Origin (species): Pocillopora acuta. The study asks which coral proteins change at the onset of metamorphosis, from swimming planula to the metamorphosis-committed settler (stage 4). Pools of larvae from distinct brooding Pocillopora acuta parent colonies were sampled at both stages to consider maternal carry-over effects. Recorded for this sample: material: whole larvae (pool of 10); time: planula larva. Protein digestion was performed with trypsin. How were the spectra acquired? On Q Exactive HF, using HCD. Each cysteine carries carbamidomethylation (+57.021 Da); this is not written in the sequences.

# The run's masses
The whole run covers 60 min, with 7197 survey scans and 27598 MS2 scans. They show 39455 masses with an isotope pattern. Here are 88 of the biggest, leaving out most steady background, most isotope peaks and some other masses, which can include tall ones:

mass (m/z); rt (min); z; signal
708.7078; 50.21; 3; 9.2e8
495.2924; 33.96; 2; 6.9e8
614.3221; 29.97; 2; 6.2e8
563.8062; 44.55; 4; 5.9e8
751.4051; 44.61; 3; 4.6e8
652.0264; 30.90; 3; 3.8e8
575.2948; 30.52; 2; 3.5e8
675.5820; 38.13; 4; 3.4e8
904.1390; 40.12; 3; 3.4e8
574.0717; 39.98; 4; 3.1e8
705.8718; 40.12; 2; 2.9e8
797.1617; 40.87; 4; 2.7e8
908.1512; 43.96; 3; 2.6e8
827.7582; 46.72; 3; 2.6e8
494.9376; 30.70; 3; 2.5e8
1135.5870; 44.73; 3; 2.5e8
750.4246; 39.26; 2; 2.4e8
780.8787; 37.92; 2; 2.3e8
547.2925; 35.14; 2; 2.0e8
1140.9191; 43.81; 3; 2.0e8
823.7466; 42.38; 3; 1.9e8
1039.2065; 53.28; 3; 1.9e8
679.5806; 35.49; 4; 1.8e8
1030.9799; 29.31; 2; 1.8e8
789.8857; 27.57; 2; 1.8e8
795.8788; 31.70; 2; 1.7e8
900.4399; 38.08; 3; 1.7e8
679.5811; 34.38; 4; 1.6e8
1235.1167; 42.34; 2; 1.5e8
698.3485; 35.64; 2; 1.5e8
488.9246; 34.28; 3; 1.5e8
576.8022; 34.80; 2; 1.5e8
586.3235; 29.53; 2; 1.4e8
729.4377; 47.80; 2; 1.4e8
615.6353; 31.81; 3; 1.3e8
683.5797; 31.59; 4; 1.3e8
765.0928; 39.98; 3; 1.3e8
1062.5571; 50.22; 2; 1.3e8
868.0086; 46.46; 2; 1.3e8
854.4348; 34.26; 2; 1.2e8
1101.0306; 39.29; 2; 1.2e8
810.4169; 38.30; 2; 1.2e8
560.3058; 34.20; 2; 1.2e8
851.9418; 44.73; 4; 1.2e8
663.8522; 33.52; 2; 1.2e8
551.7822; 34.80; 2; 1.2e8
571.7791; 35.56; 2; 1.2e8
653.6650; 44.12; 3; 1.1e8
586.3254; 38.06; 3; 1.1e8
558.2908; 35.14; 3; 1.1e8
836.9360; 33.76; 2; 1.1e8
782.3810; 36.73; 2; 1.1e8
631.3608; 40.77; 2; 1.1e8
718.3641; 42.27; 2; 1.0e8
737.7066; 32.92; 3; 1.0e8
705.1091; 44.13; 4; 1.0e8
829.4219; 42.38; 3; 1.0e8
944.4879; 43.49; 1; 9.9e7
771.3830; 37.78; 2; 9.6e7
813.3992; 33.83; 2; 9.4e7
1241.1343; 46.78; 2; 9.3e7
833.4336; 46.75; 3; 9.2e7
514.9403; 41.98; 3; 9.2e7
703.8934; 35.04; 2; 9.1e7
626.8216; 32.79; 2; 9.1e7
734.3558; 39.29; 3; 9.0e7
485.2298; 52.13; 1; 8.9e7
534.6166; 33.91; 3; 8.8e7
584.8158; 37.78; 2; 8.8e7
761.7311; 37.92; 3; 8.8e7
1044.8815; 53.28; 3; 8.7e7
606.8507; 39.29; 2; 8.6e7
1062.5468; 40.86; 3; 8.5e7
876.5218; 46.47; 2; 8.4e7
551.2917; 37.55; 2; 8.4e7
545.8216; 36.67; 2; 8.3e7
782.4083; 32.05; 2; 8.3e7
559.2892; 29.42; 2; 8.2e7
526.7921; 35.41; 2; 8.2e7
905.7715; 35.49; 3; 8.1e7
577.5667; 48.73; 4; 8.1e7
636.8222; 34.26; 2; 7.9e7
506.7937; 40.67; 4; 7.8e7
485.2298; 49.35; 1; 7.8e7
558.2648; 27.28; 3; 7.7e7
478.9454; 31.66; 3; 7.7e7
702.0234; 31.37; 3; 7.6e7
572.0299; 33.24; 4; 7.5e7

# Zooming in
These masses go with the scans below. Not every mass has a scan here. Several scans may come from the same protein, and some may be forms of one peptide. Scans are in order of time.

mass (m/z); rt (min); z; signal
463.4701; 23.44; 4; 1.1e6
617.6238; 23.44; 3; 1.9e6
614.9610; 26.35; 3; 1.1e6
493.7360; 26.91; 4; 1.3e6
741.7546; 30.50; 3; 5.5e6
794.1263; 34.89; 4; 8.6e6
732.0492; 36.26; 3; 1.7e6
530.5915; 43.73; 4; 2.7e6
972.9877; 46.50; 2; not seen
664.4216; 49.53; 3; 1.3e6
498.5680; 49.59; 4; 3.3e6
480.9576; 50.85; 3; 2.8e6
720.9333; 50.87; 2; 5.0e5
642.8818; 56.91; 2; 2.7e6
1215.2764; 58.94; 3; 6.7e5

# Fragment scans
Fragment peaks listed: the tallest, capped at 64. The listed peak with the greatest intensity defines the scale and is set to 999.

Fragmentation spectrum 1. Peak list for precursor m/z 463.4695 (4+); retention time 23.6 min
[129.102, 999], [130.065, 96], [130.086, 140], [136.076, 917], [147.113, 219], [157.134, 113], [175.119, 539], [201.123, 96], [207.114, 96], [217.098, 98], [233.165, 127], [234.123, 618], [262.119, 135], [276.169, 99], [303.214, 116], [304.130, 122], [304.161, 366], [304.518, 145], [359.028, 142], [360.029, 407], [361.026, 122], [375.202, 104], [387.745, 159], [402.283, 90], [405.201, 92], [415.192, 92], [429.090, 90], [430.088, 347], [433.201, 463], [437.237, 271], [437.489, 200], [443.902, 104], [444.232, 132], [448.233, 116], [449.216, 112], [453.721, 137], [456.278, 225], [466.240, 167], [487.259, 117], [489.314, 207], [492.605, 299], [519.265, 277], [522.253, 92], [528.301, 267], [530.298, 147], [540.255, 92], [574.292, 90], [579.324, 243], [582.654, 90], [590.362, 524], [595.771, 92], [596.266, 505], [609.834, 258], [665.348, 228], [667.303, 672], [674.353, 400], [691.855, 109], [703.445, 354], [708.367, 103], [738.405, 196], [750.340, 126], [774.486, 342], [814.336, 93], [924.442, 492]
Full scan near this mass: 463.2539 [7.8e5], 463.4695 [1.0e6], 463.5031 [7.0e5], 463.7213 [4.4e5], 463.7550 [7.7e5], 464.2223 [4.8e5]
Candidate: KHEAIETDIM[+15.9949]AYEER 0.99
Fragment matches:
Y immonium	136.08
y1	175.12
y2	304.16
y3-H2O	415.19
y3	433.20
b4-H2O	448.23
b4-NH3	449.22
b8-H2O++	453.72
b4	466.24
b9++	519.27
b5	579.32
y4	596.27
y5	667.30
b6	708.37
y6-CH4SO	750.34
y6	814.34
b8	924.44
Further peaks fit a co-eluting peptide: NFLKEYGSHAITSVKR (4+, m/z 463.25): b2 262.12, y2 303.21, b3 375.20, y3 402.28, y4 489.31, y5 590.36, y6 703.45, y7 774.49

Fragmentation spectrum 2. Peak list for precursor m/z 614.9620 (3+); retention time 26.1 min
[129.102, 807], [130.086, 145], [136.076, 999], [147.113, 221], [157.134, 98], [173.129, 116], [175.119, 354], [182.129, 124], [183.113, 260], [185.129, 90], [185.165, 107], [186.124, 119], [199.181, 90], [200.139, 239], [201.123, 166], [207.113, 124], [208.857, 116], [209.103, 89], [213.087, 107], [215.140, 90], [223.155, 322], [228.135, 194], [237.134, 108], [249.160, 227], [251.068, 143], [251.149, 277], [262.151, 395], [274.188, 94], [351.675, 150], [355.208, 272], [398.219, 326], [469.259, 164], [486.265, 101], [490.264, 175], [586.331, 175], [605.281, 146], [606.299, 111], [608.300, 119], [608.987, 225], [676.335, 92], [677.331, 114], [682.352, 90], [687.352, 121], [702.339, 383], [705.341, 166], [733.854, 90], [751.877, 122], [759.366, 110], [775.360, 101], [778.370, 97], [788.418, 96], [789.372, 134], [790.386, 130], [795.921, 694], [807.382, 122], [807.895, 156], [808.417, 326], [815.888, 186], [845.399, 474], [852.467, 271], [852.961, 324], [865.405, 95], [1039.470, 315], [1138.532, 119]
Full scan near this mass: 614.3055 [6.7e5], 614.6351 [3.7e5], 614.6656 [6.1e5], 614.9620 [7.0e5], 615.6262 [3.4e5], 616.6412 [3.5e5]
Candidate: IYQYHVSYSPDIDSR 0.99
Fragment matches:
Y immonium	136.08
y1	175.12
a2	249.16
y2	262.15
y6++	351.68
y4	490.26
y5	605.28
y6	702.34
b5	705.34
b12++	733.85
y13-NH3++	775.36
y7	789.37
y14++	865.41
y9	1039.47
y10	1138.53

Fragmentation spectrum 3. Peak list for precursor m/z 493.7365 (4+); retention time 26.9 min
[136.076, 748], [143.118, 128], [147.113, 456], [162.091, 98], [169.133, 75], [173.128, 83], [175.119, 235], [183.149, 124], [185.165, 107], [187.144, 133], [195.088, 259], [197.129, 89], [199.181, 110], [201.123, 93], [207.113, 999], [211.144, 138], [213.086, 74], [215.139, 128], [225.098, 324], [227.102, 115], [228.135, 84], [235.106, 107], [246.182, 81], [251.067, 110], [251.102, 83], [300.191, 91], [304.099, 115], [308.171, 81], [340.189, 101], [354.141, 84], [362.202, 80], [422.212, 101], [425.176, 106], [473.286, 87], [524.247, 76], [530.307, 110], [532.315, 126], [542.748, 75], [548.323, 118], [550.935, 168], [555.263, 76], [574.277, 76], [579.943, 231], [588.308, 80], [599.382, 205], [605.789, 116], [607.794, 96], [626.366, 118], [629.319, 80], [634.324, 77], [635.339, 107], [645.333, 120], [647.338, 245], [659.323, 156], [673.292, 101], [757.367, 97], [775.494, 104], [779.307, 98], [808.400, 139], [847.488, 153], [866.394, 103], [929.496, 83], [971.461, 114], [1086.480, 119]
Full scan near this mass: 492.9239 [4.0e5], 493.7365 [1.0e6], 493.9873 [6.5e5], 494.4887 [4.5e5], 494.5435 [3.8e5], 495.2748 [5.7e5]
Candidate: SFSHEAVKDYYDHFVK 0.99
Fragment matches:
Y immonium	136.08
y1	147.11
y3++	197.13
a2	207.11
b2	235.11
y2	246.18
internal-SHE	354.14
internal-SHEA	425.18
y4	530.31
y13+++	550.94
y14+++	579.94
y9++	607.79
y5	645.33
y12++	757.37
y6	808.40
y7	971.46
y8	1086.48
Further peaks fit a co-eluting peptide: GHINSDEIKDTIDGLNTK (4+, m/z 493.25): b2 195.09, b3 308.17, y3 362.20, b4 422.21, y6 647.34, b8 866.39

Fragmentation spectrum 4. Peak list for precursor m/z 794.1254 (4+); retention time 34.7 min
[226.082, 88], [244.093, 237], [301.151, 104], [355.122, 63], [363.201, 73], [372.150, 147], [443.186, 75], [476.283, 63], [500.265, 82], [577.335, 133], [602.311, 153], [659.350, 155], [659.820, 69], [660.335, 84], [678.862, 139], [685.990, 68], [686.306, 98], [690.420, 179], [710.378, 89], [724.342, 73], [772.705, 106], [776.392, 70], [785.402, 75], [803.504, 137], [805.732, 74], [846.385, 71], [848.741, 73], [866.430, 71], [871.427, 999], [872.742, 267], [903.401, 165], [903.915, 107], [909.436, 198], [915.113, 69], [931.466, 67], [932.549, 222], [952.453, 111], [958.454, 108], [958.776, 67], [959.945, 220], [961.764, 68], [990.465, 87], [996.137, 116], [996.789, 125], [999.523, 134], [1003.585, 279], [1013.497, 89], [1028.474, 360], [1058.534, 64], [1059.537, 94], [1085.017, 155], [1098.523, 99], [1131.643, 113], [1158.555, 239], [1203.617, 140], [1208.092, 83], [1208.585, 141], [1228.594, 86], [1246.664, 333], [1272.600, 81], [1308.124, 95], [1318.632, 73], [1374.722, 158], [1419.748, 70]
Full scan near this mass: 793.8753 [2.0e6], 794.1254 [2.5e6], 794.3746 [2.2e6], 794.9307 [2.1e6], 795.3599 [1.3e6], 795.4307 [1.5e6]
Candidate: SVNEQAEVFLHLDNEEDGFKPDENQIR via the M+1 peak 0.95
Fragment matches:
internal-NE-H2O	226.08
internal-NE	244.09
b3	301.15
internal-NEQ	372.15
internal-NEQA	443.19
y8++	500.27
y10++	602.31
y5	659.35
y11++	659.82
y17+++	685.99
y12++	724.34
y19+++	772.71
y20+++	805.73
y21+++	848.74
y7	871.43
y15++	903.40
y23+++	915.11
y16++	959.95
y25+++	996.14
y8	999.52
y17++	1028.47
y18++	1085.02
y19++	1158.56
y10	1203.62
y20++	1208.09
y20++ 13C	1208.59
y21++	1272.60
y22++	1308.12
y11	1318.63

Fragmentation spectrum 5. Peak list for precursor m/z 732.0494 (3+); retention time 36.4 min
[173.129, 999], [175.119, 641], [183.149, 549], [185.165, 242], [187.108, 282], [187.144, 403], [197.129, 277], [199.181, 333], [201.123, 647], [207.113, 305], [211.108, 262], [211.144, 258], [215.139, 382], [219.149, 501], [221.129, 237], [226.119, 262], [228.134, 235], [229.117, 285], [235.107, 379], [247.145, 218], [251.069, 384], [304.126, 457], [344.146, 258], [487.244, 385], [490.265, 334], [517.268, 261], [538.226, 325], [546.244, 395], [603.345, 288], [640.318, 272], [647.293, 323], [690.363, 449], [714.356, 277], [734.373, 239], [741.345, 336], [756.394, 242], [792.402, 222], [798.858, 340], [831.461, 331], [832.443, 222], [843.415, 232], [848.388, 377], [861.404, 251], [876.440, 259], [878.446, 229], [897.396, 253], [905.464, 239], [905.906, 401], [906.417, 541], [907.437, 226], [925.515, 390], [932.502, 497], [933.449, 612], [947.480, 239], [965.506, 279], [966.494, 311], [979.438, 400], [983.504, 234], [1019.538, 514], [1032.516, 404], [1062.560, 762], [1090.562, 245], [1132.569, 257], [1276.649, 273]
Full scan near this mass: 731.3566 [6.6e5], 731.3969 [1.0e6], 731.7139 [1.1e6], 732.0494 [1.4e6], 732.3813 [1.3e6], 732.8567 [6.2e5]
Candidate: [+42.0106]-SVDVKHPLDAASTDLLEVSR 0.99
Fragment matches:
y1	175.12
a2	201.12
b2-H2O	211.11
b2	229.12
b3	344.15
y4	490.27
b9++	517.27
y5	603.35
b6-H2O	690.36
y7	831.46
y8	932.50
y18++	983.50
y9	1019.54
y10	1090.56
y12	1276.65

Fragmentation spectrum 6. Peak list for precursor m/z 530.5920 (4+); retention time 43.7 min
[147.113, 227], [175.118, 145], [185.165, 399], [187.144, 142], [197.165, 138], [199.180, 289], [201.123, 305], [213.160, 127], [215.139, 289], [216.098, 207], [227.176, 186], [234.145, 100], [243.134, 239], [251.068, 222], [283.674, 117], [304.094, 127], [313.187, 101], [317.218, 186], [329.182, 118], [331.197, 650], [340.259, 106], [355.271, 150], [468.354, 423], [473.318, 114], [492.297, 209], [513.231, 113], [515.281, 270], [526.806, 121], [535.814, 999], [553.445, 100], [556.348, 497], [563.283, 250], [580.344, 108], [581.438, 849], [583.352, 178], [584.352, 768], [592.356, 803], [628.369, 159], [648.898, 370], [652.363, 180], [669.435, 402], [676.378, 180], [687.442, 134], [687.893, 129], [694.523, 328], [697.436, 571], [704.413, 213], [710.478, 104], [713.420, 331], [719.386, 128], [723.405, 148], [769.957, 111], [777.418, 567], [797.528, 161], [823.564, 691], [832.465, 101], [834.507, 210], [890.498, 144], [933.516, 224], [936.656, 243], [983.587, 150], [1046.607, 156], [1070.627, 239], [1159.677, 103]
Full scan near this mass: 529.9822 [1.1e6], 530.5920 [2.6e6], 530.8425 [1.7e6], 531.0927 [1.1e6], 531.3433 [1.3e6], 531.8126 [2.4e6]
Candidate: KLILLLEILSGEKLPKPSK 0.99
Fragment matches:
y1	147.11
internal-LI-CO	199.18
internal-LS	201.12
internal-LE-CO	215.14
internal-LI	227.18
y2	234.15
internal-LE	243.13
y3-H2O	313.19
y3	331.20
internal-LIL	340.26
b3	355.27
b4	468.35
y9++	492.30
y10-H2O++	526.81
y10++	535.81
a5	553.45
y5	556.35
b5	581.44
y11-H2O++	583.35
y11++	592.36
y12++	648.90
y6	669.44
b6	694.52
y13-H2O++	704.41
y13++	713.42
y14++	769.96
y7	797.53
b7	823.56
b8	936.66
y9	983.59
y10	1070.63
Further peaks fit a co-eluting peptide: RIVSQLLTLMDGLK (3+, m/z 529.65): y3 317.22, y5 563.28, b5 584.35, b6 697.44, y7 777.42, y8 890.50

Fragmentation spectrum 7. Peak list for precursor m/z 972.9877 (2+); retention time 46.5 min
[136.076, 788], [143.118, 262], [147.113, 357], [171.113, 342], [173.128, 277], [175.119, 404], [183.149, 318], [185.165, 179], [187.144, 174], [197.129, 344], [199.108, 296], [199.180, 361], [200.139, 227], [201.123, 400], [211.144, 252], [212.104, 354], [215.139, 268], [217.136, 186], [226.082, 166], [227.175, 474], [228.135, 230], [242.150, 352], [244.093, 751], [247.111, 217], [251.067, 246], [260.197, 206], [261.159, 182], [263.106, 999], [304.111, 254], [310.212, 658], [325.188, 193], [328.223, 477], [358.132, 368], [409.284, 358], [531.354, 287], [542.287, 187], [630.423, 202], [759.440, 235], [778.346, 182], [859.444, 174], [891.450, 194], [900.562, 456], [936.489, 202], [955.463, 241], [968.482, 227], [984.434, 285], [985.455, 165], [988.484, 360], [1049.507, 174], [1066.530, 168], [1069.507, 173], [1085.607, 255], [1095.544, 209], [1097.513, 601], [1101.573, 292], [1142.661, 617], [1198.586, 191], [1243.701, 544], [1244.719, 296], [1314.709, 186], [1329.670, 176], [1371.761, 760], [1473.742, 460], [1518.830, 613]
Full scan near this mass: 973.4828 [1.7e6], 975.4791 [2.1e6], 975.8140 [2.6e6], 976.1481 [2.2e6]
Candidate: NENLGSDLNEVEQLLEK via the M+1 peak 0.70; else something else 0.30
Fragment matches:
y1	147.11
b2-H2O	226.08
b2	244.09
b3	358.13
y9-H2O++	542.29
y9	1101.57
y11	1329.67
y13	1473.74

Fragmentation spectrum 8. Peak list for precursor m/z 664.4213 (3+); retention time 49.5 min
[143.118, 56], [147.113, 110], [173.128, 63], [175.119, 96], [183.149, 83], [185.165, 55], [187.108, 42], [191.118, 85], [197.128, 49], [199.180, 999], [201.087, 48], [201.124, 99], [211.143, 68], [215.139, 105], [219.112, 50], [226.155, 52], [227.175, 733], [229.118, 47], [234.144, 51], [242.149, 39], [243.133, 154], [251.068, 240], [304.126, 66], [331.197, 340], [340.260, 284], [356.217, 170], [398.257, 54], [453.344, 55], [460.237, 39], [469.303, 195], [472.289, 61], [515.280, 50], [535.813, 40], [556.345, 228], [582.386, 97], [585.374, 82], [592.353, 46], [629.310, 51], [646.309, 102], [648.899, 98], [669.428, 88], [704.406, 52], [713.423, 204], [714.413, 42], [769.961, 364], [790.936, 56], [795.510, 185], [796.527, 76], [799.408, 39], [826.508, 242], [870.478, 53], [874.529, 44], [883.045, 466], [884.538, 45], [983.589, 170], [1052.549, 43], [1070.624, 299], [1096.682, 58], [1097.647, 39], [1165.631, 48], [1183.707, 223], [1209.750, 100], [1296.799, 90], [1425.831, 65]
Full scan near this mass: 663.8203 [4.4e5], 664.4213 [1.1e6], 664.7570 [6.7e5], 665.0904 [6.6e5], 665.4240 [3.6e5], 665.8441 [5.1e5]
Compared with scan 6, this peptide measures about 128.10 Da lighter. The peaks in common include that scan's y6, y9, y10, y10++, y11++, y12++, y13++ and y14++. Shifted by that mass: scan 6's b3 to 227.18 (b2 here), b4 to 340.26 (b3 here), b5 to 453.34 (b4 here).
Candidate: LILLLEILSGEKLPKPSK 0.99
Fragment matches:
y1	147.11
internal-LS-CO	173.13
internal-LP-CO	183.15
a2	199.18
internal-LS	201.12
internal-LP	211.14
internal-LE-CO	215.14
internal-PK	226.16
b2	227.18
y2	234.14
internal-LE	243.13
y3	331.20
b3	340.26
internal-LLE	356.22
b4	453.34
internal-LLLE	469.30
y10++	535.81
y5	556.35
y11++	592.35
y12++	648.90
y6	669.43
y13++	713.42
y14++	769.96
y15++	826.51
y16-NH3++	874.53
y16++	883.05
y9	983.59
y10	1070.62
y11	1183.71
y12	1296.80
y13	1425.83

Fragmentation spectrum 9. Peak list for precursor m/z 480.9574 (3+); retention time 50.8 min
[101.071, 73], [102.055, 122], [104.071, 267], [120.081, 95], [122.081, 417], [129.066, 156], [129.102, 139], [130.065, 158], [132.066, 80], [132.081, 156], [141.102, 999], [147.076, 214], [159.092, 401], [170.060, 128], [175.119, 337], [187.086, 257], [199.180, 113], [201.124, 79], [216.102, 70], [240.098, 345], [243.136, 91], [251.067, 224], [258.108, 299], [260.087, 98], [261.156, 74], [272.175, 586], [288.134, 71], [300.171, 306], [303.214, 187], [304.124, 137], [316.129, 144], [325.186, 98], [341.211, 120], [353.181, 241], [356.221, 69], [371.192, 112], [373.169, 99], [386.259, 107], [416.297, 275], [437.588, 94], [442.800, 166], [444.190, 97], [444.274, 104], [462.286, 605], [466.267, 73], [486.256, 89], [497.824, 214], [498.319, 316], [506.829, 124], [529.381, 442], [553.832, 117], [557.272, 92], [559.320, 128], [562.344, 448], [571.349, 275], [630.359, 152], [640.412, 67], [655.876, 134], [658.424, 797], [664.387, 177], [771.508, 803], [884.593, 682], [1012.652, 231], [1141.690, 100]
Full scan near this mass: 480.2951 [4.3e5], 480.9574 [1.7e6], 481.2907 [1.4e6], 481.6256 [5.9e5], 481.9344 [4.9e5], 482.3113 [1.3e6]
Candidate: LWEQLLELLKR 0.99
Fragment matches:
Q immonium	101.07
E immonium	102.06
W immonium	159.09
y1	175.12
internal-EQ-H2O	240.10
internal-LE	243.14
internal-EQ	258.11
a2	272.18
internal-WE-CO	288.13
b2	300.17
y2	303.21
internal-WE	316.13
internal-EQL-H2O	353.18
internal-LLE	356.22
internal-EQL	371.19
y6++	386.26
y3	416.30
y7++	442.80
internal-WEQ	444.19
y8-H2O++	497.82
y8-NH3++	498.32
y8++	506.83
y4	529.38
b4	557.27
y9-H2O++	562.34
y9++	571.35
y5-H2O	640.41
y10-NH3++	655.88
y5	658.42
y10++	664.39
y6	771.51
y7	884.59
y8	1012.65
y9	1141.69

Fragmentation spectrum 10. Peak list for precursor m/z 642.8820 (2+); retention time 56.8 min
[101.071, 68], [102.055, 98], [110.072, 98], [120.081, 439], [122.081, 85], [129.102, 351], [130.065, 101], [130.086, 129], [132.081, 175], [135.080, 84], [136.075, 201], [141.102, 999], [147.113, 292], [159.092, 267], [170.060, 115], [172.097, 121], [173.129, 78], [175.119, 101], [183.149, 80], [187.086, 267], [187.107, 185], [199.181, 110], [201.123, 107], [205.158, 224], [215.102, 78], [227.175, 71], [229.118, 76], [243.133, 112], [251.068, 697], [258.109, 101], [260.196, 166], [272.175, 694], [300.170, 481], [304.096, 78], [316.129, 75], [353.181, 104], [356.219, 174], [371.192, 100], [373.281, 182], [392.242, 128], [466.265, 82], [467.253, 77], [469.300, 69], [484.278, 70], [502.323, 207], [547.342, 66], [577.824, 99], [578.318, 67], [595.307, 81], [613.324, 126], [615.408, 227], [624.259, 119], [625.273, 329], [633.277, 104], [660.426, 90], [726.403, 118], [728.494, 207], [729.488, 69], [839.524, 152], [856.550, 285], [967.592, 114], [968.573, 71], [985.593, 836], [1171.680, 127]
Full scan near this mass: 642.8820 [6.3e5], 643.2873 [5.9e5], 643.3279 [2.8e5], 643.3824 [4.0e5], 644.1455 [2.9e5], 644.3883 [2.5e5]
Compared with scan 9, the neutral mass is about 156.10 Da lighter. Recurring here: that scan's b2. Shifted by that mass: that scan's y2 to 147.11 (y1 here), y3 to 260.20 (y2 here), y4 to 373.28 (y3 here), y5 to 502.32 (y4 here), y6 to 615.41 (y5 here).
Candidate: LWEQLLELLK 0.99
Fragment matches:
Q immonium	101.07
E immonium	102.06
y1-H2O	129.10
y1-NH3	130.09
y1	147.11
W immonium	159.09
y2	260.20
a2	272.18
b2	300.17
internal-EQL-H2O	353.18
internal-LLE	356.22
internal-EQL	371.19
y3	373.28
internal-LLEL	469.30
internal-EQLL	484.28
y4	502.32
y9-NH3++	577.82
y5	615.41
y6	728.49
y7-NH3	839.52
y7	856.55
y8-NH3	968.57
y8	985.59
y9	1171.68

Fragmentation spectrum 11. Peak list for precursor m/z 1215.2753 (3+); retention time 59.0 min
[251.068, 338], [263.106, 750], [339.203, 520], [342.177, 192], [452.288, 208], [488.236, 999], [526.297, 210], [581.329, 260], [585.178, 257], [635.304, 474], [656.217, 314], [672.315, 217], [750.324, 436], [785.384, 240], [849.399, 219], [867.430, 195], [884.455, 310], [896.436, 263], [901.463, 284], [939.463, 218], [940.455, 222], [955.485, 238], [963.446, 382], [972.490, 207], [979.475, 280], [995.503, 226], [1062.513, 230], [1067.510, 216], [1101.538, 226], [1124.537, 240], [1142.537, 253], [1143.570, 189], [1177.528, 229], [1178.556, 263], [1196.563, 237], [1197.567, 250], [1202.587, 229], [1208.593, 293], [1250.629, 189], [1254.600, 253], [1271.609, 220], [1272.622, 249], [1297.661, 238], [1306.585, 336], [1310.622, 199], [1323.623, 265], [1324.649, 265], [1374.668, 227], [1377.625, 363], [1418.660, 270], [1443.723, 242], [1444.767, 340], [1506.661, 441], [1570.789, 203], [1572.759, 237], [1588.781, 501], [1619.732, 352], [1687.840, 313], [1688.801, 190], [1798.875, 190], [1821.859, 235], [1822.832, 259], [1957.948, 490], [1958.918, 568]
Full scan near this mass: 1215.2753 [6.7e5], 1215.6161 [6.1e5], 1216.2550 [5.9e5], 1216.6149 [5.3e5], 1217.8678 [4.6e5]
Candidate: NLNLAFEVAETQLEIPQLLEAEDVNVDFPDEK via the M+1 peak 0.98
Fragment matches:
internal-IPQ	339.20
b3	342.18
internal-IPQL	452.29
y4	488.24
b5	526.30
internal-PQLLE	581.33
y5	635.30
y6	750.32
b7-NH3	785.38
y7	849.40
b8-NH3	884.46
b8	901.46
b9-NH3	955.49
y8	963.45
y17++	979.48
y9	1062.51
b10	1101.54
y10	1177.53
b11	1202.59
y22++	1271.61
y11	1306.59
y12	1377.63
b13	1443.72
y13	1506.66
y14	1619.73
y17	1957.95

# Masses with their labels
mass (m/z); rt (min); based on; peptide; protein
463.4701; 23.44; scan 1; KHEAIETDIM[+15.9949]AYEER; Spectrin beta chain (A0AAU9X0S5)
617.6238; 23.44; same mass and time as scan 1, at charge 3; KHEAIETDIM[+15.9949]AYEER; Spectrin beta chain (A0AAU9X0S5)
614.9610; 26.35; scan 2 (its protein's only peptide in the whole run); IYQYHVSYSPDIDSR; Uncharacterized protein (A0A3M6TDL1) (rests on one peptide)
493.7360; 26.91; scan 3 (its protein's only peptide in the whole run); SFSHEAVKDYYDHFVK; Cytochrome P450 (A0A3M6UV66) (rests on one peptide)
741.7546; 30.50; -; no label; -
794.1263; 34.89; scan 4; SVNEQAEVFLHLDNEEDGFKPDENQIR via the M+1 peak; Spectrin beta chain (A0AAU9X0S5)
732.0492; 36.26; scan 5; [+42.0106]-SVDVKHPLDAASTDLLEVSR; Spectrin beta chain (A0AAU9X0S5)
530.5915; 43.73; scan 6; KLILLLEILSGEKLPKPSK; Spectrin beta chain (A0AAU9X0S5)
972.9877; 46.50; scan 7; NENLGSDLNEVEQLLEK via the M+1 peak (uncertain); a variant or close relative of Spectrin beta chain (A0AAU9X0S5), if the peptide is right
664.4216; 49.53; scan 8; LILLLEILSGEKLPKPSK; Spectrin beta chain (A0AAU9X0S5)
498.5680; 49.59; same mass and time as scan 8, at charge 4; LILLLEILSGEKLPKPSK; Spectrin beta chain (A0AAU9X0S5)
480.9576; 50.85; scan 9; LWEQLLELLKR; Spectrin beta chain (A0AAU9X0S5)
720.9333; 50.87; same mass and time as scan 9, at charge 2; LWEQLLELLKR; Spectrin beta chain (A0AAU9X0S5)
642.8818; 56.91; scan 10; LWEQLLELLK; Spectrin beta chain (A0AAU9X0S5)
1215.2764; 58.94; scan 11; NLNLAFEVAETQLEIPQLLEAEDVNVDFPDEK via the M+1 peak; Spectrin beta chain (A0AAU9X0S5)

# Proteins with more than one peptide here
- Scans 1, 4, 5, 6, 8, 9, 10 and 11: 8 peptides of Spectrin beta chain (PMEA_00014507, A0AAU9X0S5, Pocillopora meandrina). These scans cover residues 2-21, 121-139, 266-297, 496-510, 542-552 and 619-645 of its 2393 residues. Scan 7 may belong here too.